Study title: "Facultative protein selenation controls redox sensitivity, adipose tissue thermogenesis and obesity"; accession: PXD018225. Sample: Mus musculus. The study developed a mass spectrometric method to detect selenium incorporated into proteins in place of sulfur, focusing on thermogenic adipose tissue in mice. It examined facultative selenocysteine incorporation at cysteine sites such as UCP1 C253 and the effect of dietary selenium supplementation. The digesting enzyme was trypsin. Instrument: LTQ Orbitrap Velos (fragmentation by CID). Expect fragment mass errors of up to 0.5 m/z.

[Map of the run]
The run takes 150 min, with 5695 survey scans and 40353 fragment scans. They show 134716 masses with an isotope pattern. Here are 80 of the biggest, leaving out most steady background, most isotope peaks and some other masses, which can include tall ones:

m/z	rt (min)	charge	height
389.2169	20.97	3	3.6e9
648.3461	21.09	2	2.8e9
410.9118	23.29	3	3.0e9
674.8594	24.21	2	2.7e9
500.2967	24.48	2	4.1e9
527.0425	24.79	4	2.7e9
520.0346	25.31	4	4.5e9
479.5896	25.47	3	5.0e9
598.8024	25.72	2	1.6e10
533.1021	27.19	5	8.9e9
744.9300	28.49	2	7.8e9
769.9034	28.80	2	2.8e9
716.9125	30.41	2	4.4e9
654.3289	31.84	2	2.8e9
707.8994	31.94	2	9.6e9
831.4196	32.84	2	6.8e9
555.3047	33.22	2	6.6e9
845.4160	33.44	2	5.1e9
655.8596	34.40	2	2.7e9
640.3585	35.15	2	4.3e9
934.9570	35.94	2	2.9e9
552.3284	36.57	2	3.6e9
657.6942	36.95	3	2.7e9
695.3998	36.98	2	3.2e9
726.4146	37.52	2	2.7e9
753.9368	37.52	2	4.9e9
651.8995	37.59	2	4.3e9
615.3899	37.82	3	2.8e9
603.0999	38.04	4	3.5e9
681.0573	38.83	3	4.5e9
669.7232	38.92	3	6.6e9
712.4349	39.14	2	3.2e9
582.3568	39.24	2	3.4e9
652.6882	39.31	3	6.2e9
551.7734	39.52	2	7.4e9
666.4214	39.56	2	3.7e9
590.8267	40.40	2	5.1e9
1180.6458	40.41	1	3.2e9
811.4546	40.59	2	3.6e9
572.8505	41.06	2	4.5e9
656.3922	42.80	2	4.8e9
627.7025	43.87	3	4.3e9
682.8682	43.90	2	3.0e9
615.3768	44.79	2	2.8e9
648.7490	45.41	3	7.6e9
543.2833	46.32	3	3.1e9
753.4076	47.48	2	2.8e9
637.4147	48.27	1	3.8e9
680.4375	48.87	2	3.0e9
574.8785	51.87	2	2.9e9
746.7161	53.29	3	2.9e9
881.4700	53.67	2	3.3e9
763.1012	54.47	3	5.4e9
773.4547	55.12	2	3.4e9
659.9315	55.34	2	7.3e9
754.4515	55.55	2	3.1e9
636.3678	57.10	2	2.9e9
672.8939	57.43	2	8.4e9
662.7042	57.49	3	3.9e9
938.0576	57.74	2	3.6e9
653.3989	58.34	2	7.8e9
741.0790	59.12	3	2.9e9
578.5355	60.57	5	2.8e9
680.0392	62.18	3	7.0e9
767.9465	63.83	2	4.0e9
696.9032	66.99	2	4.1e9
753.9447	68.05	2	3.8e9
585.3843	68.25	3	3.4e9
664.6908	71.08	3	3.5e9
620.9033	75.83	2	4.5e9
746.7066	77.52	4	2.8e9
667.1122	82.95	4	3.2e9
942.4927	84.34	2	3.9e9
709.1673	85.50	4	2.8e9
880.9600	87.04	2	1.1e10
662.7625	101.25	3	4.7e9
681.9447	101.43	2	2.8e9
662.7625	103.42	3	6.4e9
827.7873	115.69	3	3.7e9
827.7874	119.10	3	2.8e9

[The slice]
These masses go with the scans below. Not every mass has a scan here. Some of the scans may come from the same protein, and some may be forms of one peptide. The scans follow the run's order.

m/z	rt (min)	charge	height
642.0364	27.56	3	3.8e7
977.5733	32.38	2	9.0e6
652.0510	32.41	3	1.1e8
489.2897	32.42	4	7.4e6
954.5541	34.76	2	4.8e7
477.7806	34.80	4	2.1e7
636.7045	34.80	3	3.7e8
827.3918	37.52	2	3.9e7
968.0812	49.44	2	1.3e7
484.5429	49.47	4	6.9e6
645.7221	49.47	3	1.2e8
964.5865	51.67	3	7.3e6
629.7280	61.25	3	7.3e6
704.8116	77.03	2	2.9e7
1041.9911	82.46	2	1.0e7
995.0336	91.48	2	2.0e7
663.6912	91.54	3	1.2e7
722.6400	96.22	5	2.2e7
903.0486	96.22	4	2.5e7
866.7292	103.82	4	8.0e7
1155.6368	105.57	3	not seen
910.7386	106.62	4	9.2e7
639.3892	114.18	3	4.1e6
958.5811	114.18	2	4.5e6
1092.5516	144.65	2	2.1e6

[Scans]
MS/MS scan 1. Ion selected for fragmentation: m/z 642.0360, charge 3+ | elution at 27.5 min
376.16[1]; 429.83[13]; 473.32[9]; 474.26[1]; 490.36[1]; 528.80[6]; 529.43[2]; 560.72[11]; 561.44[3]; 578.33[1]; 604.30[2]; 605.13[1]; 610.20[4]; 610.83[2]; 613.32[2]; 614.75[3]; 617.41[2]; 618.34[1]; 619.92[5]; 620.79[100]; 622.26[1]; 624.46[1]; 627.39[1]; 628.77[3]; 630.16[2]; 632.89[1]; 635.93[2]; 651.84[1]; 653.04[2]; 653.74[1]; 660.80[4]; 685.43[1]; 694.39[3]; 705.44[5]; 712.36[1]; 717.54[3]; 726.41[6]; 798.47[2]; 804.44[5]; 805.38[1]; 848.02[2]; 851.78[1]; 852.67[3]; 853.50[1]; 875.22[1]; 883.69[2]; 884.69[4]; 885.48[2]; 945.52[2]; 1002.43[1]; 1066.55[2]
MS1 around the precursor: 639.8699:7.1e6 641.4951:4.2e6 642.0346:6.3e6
Assignment: [+229.1629]-VK[+229.1629]GDM[+15.9949]DVTMPK[+229.1629]
Confidence: 0.99
Annotated peaks: 429.83 [b4++], 560.72 [b6++], 473.32 [y2], 804.44 [y5], 705.44 [y4], 619.92 [y9++], 610.20 [b7++], 660.80 [b8++], 717.54 [b9-H2O++], 474.26 [y2 13C], 805.38 [y5 13C]

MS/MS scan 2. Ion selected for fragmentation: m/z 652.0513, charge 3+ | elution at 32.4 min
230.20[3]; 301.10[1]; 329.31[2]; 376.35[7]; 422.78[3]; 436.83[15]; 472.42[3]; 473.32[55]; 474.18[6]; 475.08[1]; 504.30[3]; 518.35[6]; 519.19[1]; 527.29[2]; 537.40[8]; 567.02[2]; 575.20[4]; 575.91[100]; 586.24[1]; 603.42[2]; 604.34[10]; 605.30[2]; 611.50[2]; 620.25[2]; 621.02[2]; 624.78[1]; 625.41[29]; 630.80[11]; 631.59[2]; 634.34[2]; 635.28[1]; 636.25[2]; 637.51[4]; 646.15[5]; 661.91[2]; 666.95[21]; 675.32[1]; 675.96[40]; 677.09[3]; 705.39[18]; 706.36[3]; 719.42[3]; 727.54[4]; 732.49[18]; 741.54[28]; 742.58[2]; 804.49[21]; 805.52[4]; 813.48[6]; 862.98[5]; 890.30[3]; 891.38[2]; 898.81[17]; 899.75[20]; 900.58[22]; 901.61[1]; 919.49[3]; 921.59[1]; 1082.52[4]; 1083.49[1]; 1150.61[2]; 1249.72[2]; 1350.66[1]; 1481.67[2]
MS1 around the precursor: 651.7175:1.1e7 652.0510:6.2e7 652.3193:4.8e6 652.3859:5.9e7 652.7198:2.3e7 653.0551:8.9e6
Assignment: [+229.1629]-VK[+229.1629]GEYDVTMPK[+229.1629]
Confidence: 0.99
Annotated peaks: 575.91 [b6++], 473.32 [y2], 675.96 [b8++], 625.41 [b7++], 741.54 [b9++], 804.49 [y5], 666.95 [b8-H2O++], 732.49 [b9-H2O++], 705.39 [y4], 436.83 [b4++], 604.34 [y3], 376.35 [y1], 474.18 [y2 13C], 518.35 [b5++], 813.48 [y10++], 646.15 [precursor-H2O+++], 1082.52 [y7], 805.52 [y5 13C], 919.49 [y6], 706.36 [y4 13C], 1481.67 [b9], 605.30 [y3 13C], 1150.61 [b6], 1249.72 [b7], 1083.49 [y7 13C]

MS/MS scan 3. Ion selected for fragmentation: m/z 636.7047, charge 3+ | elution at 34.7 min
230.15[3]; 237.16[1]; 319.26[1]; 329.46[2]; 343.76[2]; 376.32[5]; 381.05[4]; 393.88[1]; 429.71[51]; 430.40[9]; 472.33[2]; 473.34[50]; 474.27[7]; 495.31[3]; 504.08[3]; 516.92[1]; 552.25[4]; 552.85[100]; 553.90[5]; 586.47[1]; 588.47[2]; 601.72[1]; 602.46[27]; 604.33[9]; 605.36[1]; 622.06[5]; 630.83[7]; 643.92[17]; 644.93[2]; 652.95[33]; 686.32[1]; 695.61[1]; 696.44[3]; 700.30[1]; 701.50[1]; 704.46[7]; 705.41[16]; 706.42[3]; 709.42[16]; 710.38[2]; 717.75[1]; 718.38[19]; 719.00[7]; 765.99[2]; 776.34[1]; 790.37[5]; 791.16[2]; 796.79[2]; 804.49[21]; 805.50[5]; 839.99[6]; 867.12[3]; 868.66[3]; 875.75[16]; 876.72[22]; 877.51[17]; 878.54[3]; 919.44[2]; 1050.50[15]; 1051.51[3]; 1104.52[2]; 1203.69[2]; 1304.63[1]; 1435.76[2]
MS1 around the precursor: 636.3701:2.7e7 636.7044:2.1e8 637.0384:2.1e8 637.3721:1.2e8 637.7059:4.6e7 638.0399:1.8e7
Relative to scan 1, this peptide measures about 15.99 Da lighter. The peaks in common include scan 1's b4++, y2, y4 and y5. Shifted by that mass, divided by the ion's charge: that scan's b6++ to 552.85, b7++ to 602.46, b8++ to 652.95.
Assignment: [+229.1629]-VK[+229.1629]GDMDVTMPK[+229.1629]
Confidence: 0.99
Annotated peaks: 552.85 [b6++], 429.71 [b4++], 473.34 [y2], 652.95 [b8++], 602.46 [b7++], 804.49 [y5], 718.38 [b9++], 643.92 [b8-H2O++], 705.41 [y4], 709.42 [b9-H2O++], 1050.50 [y7], 604.33 [y3], 474.27 [y2 13C], 630.83 [precursor-H2O+++], 805.50 [y5 13C], 790.37 [y10++], 376.32 [y1], 495.31 [b5++], 706.42 [y4 13C], 1051.51 [y7 13C], 919.44 [y6], 1435.76 [b9], 1203.69 [b7], 605.36 [y3 13C]

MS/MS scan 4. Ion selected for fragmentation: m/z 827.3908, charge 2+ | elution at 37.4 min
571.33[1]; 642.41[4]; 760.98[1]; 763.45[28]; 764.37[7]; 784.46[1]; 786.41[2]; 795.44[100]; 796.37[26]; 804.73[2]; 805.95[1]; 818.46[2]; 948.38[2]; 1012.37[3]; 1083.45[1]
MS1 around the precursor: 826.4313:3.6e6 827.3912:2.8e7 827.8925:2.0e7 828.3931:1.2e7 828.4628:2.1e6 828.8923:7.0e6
Assignment: [+229.1629]-C[+125.0477]LAPMM[+15.9949]SEVM[+15.9949]R
Confidence: 0.55
Also possible: [+229.1629]-C[+125.0477]LAPM[+15.9949]M[+15.9949]SEVMR [0.15]; [+229.1629]-C[+125.0477]LAPM[+15.9949]MSEVM[+15.9949]R [0.15]
The fragments leave the site open.
Annotated peaks under the best match: 642.41 [b3], 1012.37 [y8], 571.33 [b2]

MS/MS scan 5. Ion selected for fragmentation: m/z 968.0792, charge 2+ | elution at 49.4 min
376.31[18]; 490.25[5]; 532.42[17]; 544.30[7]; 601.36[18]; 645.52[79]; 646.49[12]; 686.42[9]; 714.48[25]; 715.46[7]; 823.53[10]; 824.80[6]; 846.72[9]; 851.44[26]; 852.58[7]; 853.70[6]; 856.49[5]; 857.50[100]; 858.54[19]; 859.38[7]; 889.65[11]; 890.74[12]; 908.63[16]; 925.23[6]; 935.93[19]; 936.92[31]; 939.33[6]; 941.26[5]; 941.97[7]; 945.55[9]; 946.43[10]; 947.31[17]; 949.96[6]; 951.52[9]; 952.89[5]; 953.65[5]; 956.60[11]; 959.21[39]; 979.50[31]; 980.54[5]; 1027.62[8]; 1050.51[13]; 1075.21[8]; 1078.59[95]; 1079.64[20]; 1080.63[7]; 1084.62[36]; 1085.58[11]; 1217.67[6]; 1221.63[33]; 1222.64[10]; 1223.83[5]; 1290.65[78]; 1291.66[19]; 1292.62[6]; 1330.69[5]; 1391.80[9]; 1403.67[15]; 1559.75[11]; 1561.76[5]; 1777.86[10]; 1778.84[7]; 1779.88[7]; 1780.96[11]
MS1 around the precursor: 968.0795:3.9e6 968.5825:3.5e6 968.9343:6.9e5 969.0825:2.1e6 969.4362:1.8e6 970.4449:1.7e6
Assignment: [+229.1629]-GSGLGLHGAVPDIGVK[+229.1629]
Confidence: 0.99
Annotated peaks: 857.50 [y6], 1078.59 [b10], 645.52 [y4], 1290.65 [b12], 959.21 [precursor-H2O++], 1084.62 [y9], 1221.63 [y10], 979.50 [b9], 851.44 [b7], 714.48 [b6], 1079.64 [b10 13C], 1291.66 [b12 13C], 858.54 [y6 13C], 601.36 [b5], 376.31 [y1], 532.42 [y3], 908.63 [b8], 1403.67 [b13], 646.49 [y4 13C], 1559.75 [b15], 1085.58 [y9 13C], 956.60 [y7], 823.53 [a7], 1222.64 [y10 13C], 1391.80 [y12], 951.52 [a9], 686.42 [a6], 1027.62 [y8], 852.58 [b7 13C], 544.30 [b4], 715.46 [b6 13C], 980.54 [b9 13C], 1561.76 [y14], 490.25 [b9++]

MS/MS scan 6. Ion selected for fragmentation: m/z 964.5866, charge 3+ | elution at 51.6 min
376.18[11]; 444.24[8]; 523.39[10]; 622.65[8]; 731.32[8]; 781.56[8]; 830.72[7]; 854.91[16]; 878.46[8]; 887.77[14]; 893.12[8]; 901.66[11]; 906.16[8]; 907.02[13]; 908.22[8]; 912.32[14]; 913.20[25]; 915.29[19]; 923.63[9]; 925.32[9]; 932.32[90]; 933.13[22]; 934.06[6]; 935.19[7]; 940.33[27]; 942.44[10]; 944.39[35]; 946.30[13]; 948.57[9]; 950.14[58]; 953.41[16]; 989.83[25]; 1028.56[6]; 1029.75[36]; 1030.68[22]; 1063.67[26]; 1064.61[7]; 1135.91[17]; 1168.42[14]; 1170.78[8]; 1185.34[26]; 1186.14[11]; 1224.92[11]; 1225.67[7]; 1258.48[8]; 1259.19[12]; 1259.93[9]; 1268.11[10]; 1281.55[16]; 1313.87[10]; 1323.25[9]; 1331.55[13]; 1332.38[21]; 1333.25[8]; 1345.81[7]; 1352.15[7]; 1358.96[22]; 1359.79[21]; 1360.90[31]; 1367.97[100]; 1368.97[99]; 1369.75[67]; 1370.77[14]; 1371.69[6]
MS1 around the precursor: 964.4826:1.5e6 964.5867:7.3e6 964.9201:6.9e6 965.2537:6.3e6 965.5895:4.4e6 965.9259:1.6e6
Assignment: [+229.1629]-TLLK[+229.1629]DTTVTGLGR[+14.0157]GQQQVFK[+229.1629]
Confidence: 0.80
Annotated peaks: 932.32 [y15++], 1029.75 [b5], 1185.34 [b18++], 1063.67 [y7], 989.83 [y16++], 1030.68 [b5 13C], 915.29 [b13++], 1135.91 [b17++], 1281.55 [y19++], 854.91 [y19+++], 1168.42 [y17++], 1259.19 [b19++], 376.18 [y1], 1224.92 [y18++], 523.39 [y2], 1313.87 [b8-NH3], 781.56 [y12++], 878.46 [y5], 444.24 [b2], 731.32 [y11++], 622.65 [y3], 906.16 [b13-H2O++], 1064.61 [y7 13C]

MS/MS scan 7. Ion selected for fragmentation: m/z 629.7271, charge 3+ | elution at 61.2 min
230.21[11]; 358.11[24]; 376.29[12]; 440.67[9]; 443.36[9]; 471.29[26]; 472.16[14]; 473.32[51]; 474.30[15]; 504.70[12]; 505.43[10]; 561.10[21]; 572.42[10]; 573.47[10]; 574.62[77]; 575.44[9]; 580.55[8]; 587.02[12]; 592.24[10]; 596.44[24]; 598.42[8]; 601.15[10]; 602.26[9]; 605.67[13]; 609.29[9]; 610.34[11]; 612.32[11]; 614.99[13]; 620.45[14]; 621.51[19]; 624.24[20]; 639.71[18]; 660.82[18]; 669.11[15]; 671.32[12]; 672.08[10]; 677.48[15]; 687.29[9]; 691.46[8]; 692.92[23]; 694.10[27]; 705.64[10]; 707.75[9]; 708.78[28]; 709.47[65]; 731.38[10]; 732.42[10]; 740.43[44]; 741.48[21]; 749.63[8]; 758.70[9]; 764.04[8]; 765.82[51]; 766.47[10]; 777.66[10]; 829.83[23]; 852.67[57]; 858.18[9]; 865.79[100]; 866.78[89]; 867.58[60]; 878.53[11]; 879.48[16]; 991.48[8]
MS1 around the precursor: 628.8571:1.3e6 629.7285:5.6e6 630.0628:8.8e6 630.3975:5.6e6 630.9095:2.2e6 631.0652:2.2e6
Assignment: [+229.1629]-QLPYFIRPAVPK[+229.1629]
Confidence: 0.99
Annotated peaks: 574.62 [b7++], 473.32 [y2], 765.82 [y11++], 740.43 [y5], 471.29 [b2], 358.11 [b1], 741.48 [y5 13C], 474.30 [y2 13C], 376.29 [y1], 878.53 [b5], 731.38 [b4], 505.43 [y7++], 572.42 [y3], 443.36 [a2], 991.48 [b6]

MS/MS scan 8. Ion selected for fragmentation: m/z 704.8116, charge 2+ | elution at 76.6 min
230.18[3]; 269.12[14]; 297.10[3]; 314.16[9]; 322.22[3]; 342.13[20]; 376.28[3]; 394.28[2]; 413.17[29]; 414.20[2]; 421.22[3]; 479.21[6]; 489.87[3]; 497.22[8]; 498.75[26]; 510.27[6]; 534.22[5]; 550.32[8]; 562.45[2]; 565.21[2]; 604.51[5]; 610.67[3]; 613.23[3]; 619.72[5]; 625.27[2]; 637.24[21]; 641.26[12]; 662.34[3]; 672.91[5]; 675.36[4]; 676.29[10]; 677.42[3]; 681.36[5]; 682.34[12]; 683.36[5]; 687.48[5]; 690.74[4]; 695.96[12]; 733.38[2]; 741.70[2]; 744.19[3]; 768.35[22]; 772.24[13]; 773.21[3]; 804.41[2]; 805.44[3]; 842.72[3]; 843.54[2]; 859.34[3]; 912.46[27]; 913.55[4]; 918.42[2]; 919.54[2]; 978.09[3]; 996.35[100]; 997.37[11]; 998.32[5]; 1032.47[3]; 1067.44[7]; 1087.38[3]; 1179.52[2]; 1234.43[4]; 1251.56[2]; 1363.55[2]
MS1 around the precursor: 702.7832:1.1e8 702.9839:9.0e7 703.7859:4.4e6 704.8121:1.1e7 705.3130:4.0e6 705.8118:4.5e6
Assignment: C[+125.0477]LAPMMSEVM[+15.9949]R
Confidence: 0.99
Annotated peaks: 996.35 [y8], 413.17 [b3], 498.75 [y8++], 768.35 [y6], 637.24 [y5], 342.13 [b2], 772.24 [b6], 695.96 [precursor-H2O++], 641.26 [b5], 997.37 [y8 13C], 314.16 [a2], 550.32 [y4], 1067.44 [y9], 510.27 [b4], 534.22 [y9++], 1234.43 [b10], 421.22 [y3], 1087.38 [b9], 859.34 [b7], 322.22 [y2], 613.23 [a5], 773.21 [b6 13C], 414.20 [b3 13C]

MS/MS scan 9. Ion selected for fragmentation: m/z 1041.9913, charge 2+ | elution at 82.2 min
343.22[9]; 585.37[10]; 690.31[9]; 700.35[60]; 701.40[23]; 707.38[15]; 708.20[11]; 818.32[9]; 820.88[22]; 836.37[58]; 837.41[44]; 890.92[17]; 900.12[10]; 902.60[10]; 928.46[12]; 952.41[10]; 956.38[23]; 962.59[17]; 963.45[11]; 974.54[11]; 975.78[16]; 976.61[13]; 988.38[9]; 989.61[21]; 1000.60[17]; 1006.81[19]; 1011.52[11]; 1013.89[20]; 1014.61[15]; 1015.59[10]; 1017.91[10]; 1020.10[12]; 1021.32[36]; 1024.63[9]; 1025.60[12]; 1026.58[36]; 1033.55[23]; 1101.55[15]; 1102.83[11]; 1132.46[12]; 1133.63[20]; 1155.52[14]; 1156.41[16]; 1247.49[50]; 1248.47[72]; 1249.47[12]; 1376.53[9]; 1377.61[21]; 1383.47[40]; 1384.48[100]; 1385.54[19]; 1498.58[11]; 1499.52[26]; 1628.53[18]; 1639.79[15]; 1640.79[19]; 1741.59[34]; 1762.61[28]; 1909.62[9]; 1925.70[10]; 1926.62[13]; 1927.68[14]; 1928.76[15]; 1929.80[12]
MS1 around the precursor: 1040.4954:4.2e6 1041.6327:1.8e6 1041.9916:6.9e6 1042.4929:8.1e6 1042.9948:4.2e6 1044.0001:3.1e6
Assignment: [+229.1629]-ILEDC[+125.0477]GFDEQQEFR
Confidence: 0.99
Annotated peaks: 700.35 [b4], 836.37 [y6], 1247.49 [b8], 1383.47 [y10], 701.40 [b4 13C], 707.38 [y5], 1155.52 [y9], 928.46 [b5], 1132.46 [b7], 1498.58 [y11], 585.37 [b3], 690.31 [y5-NH3], 343.22 [b1], 1376.53 [b9], 818.32 [y6-H2O]

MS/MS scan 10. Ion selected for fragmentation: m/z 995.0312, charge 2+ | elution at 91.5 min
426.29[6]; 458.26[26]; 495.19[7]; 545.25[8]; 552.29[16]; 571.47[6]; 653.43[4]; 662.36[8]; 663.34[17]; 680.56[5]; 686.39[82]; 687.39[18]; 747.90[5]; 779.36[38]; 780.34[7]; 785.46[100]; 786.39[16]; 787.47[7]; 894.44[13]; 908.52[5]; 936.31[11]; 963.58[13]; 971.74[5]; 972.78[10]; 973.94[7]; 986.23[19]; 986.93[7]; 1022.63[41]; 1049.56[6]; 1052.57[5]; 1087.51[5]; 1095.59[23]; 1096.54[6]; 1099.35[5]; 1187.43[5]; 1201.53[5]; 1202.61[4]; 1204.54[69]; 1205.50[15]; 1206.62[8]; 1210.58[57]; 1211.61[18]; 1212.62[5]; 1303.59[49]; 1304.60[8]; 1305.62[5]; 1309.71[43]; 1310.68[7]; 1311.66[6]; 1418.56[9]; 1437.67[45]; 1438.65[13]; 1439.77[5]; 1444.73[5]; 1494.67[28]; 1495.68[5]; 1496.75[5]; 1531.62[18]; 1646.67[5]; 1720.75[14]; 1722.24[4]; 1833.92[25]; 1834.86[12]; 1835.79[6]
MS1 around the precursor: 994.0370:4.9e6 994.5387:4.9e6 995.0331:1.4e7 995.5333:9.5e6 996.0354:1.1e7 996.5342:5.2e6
Assignment: [+229.1629]-LDIDVPNVDVQGPELH
Confidence: 0.99
Annotated peaks: 785.46 [b5], 686.39 [b4], 1204.54 [y11], 1210.58 [b9], 1303.59 [y12], 1437.67 [b11], 1309.71 [b10], 779.36 [y7], 1494.67 [b12], 458.26 [b2], 1833.92 [b15], 1095.59 [b8], 986.23 [precursor-H2O++], 1531.62 [y14], 687.39 [b4 13C], 1211.61 [b9 13C], 663.34 [y6-NH3], 552.29 [y5], 786.39 [b5 13C], 1205.50 [y11 13C], 1720.75 [b14], 1438.65 [b11 13C], 894.44 [y8], 1834.86 [b15 13C], 1418.56 [y13], 545.25 [y10-H2O++], 1304.60 [y12 13C], 662.36 [y6-H2O], 495.19 [y4], 780.34 [y7 13C], 1310.68 [b10 13C], 571.47 [b3], 1096.54 [b8 13C], 1495.68 [b12 13C], 1646.67 [y15], 1187.43 [y11-NH3]

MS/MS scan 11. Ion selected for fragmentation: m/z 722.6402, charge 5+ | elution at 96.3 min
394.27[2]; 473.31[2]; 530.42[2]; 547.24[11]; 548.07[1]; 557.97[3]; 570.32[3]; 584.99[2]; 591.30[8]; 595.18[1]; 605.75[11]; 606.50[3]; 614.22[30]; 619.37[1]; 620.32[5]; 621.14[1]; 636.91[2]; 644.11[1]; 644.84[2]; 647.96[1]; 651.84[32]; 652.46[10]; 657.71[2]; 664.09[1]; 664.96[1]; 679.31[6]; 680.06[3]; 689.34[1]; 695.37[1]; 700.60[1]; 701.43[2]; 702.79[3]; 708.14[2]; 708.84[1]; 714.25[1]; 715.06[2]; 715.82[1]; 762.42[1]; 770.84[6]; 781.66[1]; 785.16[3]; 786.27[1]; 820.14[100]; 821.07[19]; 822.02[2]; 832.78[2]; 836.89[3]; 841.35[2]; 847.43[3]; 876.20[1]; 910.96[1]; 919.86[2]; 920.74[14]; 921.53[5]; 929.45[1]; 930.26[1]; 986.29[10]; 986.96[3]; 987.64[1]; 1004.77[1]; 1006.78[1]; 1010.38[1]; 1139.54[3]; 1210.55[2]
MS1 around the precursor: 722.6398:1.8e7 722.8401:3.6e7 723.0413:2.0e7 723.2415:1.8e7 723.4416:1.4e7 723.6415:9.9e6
Assignment: [+229.1629]-IK[+229.1629]APSFSVSAPQVSIPDVNVNLK[+229.1629]GPK[+229.1629]
Confidence: 0.99
Annotated peaks: 820.14 [y11++], 986.29 [b15++], 557.97 [y6++], 473.31 [y2]

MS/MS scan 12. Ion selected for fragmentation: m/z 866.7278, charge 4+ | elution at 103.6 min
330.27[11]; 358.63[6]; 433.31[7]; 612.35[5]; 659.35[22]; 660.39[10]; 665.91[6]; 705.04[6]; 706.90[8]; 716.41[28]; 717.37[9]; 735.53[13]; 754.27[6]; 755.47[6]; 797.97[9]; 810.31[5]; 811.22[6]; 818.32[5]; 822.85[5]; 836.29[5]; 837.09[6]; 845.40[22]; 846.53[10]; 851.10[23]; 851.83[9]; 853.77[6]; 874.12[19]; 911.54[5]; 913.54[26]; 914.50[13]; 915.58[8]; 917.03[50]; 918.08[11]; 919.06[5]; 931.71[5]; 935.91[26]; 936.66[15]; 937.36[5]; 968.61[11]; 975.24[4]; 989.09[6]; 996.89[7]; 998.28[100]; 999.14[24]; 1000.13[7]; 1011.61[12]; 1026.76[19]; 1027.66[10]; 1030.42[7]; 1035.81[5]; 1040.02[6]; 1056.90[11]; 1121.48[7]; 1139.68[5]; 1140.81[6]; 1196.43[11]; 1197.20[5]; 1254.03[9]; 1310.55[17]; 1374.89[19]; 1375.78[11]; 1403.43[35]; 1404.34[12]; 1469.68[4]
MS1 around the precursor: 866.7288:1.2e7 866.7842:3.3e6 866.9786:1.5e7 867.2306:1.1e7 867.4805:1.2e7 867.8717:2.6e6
Assignment: [+229.1629]-GDVDLALPNVEGDLK[+229.1629]GPEIDIEGPEGK[+229.1629]
Confidence: 0.99
Annotated peaks: 998.28 [b15++], 1403.43 [b23++], 716.41 [y5], 913.54 [b7], 845.40 [y6], 659.35 [y4], 1374.89 [b22++], 1026.76 [b16++], 1310.55 [b21++], 914.50 [b7 13C], 735.53 [y12++], 1196.43 [b19++], 330.27 [y4++], 1056.90 [y16++], 660.39 [y4 13C], 846.53 [y6 13C], 1254.03 [b20++], 717.37 [y5 13C], 706.90 [y11++], 433.31 [y2], 1139.68 [b18++], 1469.68 [y12]

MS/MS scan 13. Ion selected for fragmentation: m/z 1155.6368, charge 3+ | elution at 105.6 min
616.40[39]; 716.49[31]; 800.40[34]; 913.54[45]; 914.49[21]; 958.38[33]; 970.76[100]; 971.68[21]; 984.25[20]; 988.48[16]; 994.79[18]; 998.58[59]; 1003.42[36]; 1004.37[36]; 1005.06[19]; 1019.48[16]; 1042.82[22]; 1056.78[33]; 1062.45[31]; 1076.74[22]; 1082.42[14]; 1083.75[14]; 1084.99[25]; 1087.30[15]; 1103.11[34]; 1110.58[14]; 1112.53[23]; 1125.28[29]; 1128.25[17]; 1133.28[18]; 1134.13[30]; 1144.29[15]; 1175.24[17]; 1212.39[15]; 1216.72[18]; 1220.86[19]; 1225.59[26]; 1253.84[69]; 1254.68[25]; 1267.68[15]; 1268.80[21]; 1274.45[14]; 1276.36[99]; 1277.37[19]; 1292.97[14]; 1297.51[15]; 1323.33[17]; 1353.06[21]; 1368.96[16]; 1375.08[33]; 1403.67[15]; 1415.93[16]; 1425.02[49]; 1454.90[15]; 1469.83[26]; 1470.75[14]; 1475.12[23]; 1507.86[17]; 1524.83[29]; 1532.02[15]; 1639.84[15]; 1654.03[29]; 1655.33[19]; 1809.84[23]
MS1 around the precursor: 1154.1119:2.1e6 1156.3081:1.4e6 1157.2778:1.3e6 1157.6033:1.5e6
Assignment: [+229.1629]-GDVDLALPNVEGDLK[+229.1629]GPEIDIEGPEGK[+229.1629] picked at isotope +1
Confidence: 0.80
Also possible: [+229.1629]-GDVDLALPN[+0.9840]VEGDLK[+229.1629]GPEIDIEGPEGK[+229.1629] [0.10]
The 1 Da shift has two readings: isotope or deamidation.
Annotated peaks under the best match: 970.76 [y14++], 1276.36 [y20++], 1253.84 [b20++], 1425.02 [y23++], 913.54 [b7], 616.40 [b4], 800.40 [b6], 1375.08 [b22++], 1056.78 [y16++], 716.49 [y5], 1524.83 [b13], 1469.83 [y12], 914.49 [b7 13C], 1415.93 [y23-H2O++], 1532.02 [y25++], 1403.67 [b23++], 1470.75 [y12 13C]

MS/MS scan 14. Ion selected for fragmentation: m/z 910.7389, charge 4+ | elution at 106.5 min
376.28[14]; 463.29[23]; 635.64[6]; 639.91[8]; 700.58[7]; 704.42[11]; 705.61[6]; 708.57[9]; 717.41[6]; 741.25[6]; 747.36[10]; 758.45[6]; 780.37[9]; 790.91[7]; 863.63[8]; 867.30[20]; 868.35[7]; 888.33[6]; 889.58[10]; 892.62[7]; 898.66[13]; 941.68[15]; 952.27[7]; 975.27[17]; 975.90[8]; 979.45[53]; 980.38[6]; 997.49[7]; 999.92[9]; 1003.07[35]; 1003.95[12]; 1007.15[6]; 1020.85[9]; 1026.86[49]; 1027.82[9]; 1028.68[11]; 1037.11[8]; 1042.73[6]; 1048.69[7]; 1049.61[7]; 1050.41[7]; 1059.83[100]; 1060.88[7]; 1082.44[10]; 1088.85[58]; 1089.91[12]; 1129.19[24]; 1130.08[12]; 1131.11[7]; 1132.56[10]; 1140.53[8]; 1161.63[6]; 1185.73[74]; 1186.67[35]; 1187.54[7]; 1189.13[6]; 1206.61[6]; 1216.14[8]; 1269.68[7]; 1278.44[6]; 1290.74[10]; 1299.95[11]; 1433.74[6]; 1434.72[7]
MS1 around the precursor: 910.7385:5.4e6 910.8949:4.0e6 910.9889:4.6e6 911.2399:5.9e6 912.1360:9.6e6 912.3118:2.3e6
Assignment: [+229.1629]-EVESVTPEHC[+125.0477]IFASNTSALPINQIAAVSK[+229.1629] picked at isotope +1
Confidence: 0.75
Annotated peaks: 1059.83 [y8], 1185.73 [b19++], 1129.19 [b18++], 463.29 [y2], 376.28 [y1], 704.42 [y5], 1082.44 [b8-H2O], 1290.74 [b21++], 999.92 [b15++], 863.63 [b12++], 1269.68 [y10], 1060.88 [y8 13C], 635.64 [y10++], 705.61 [y5 13C], 1433.74 [y24++]

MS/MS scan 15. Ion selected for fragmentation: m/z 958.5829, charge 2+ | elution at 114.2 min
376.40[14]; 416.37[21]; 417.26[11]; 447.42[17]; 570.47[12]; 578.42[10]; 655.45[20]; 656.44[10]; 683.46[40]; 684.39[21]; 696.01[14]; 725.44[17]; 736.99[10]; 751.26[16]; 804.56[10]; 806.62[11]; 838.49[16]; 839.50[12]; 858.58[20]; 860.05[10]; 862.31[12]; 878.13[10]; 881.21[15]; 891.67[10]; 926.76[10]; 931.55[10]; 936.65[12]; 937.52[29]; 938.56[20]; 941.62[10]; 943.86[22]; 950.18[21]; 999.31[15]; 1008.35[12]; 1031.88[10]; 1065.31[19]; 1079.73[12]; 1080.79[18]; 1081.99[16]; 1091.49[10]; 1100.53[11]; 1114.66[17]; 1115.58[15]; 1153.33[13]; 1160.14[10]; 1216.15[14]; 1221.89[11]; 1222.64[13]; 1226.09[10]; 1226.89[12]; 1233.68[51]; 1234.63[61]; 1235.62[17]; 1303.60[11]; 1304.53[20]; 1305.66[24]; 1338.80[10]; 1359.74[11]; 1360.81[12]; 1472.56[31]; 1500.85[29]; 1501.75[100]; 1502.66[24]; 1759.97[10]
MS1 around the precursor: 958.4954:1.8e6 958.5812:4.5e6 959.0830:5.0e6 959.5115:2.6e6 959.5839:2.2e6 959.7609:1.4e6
Assignment: [+229.1629]-SVPGLPQAVFLMAK[+229.1629]
Confidence: 0.99
Annotated peaks: 1233.68 [y9], 683.46 [b5], 1500.85 [y12], 937.52 [y6], 416.37 [b2], 684.39 [b5 13C], 655.45 [a5], 938.56 [y6 13C], 447.42 [y2], 838.49 [y5], 376.40 [y1], 570.47 [b4], 578.42 [y3], 1338.80 [b11]

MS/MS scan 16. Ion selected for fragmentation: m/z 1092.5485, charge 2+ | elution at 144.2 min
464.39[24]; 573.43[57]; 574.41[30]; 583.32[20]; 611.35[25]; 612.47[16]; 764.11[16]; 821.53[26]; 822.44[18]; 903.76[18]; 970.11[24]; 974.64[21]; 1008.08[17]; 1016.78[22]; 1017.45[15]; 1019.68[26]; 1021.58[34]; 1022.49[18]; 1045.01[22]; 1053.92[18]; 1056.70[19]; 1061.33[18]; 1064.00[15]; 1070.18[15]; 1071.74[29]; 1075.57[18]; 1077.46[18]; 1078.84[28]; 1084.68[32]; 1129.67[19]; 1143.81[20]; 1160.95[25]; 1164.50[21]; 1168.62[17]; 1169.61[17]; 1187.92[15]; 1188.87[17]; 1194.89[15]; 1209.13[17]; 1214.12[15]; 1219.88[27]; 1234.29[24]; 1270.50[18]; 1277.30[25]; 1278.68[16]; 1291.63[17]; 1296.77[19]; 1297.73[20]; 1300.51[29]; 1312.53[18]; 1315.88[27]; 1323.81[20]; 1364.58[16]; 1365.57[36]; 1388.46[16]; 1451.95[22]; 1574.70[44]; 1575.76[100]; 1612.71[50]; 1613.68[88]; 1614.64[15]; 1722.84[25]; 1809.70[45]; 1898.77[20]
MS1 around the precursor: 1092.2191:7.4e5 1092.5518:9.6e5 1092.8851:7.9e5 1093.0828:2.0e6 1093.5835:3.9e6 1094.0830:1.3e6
Assignment: no reliable match

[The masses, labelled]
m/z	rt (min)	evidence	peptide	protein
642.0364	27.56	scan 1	[+229.1629]-VK[+229.1629]GDM[+15.9949]DVTMPK[+229.1629]	Ahnak
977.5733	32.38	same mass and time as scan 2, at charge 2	[+229.1629]-VK[+229.1629]GEYDVTMPK[+229.1629]	Ahnak
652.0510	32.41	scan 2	[+229.1629]-VK[+229.1629]GEYDVTMPK[+229.1629]	Ahnak
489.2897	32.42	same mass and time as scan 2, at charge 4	[+229.1629]-VK[+229.1629]GEYDVTMPK[+229.1629]	Ahnak
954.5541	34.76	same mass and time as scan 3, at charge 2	[+229.1629]-VK[+229.1629]GDMDVTMPK[+229.1629]	Ahnak
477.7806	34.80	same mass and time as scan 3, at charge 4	[+229.1629]-VK[+229.1629]GDMDVTMPK[+229.1629]	Ahnak
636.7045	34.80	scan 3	[+229.1629]-VK[+229.1629]GDMDVTMPK[+229.1629]	Ahnak
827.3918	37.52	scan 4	[+229.1629]-C[+125.0477]LAPMM[+15.9949]SEVM[+15.9949]R (site uncertain)	Hadha
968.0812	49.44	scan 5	[+229.1629]-GSGLGLHGAVPDIGVK[+229.1629]	Ahnak
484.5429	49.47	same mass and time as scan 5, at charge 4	[+229.1629]-GSGLGLHGAVPDIGVK[+229.1629]	Ahnak
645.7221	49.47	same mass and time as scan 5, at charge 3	[+229.1629]-GSGLGLHGAVPDIGVK[+229.1629]	Ahnak
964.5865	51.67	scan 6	[+229.1629]-TLLK[+229.1629]DTTVTGLGR[+14.0157]GQQQVFK[+229.1629] (uncertain)	Hadha, if the peptide is right
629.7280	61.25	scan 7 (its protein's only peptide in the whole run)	[+229.1629]-QLPYFIRPAVPK[+229.1629]	Polr3gl (rests on one peptide)
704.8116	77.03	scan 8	C[+125.0477]LAPMMSEVM[+15.9949]R	Hadha
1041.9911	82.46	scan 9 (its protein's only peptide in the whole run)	[+229.1629]-ILEDC[+125.0477]GFDEQQEFR	Tbc1d4 (rests on one peptide)
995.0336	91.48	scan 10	[+229.1629]-LDIDVPNVDVQGPELH	Ahnak
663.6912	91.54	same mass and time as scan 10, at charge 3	[+229.1629]-LDIDVPNVDVQGPELH	Ahnak
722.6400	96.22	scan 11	[+229.1629]-IK[+229.1629]APSFSVSAPQVSIPDVNVNLK[+229.1629]GPK[+229.1629]	Ahnak
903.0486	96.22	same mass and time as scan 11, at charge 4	[+229.1629]-IK[+229.1629]APSFSVSAPQVSIPDVNVNLK[+229.1629]GPK[+229.1629]	Ahnak
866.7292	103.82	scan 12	[+229.1629]-GDVDLALPNVEGDLK[+229.1629]GPEIDIEGPEGK[+229.1629]	Ahnak
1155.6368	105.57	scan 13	[+229.1629]-GDVDLALPNVEGDLK[+229.1629]GPEIDIEGPEGK[+229.1629] picked at isotope +1 (uncertain)	Ahnak
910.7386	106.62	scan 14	[+229.1629]-EVESVTPEHC[+125.0477]IFASNTSALPINQIAAVSK[+229.1629] picked at isotope +1 (uncertain)	Hadha, if the peptide is right
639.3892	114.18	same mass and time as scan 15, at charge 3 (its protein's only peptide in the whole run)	[+229.1629]-SVPGLPQAVFLMAK[+229.1629]	Ttc21b (rests on one peptide)
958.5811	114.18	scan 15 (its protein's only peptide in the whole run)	[+229.1629]-SVPGLPQAVFLMAK[+229.1629]	Ttc21b (rests on one peptide)
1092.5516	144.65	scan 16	no label	-

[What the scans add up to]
- Scans 1, 2, 3, 5, 10, 11, 12 and 13: 6 peptides of AHNAK nucleoprotein (Ahnak, E9Q616). These scans cover residues 858-873, 959-969, 1779-1789, 4253-4279, 4962-4987 and 5302-5317 of its 5656 residues.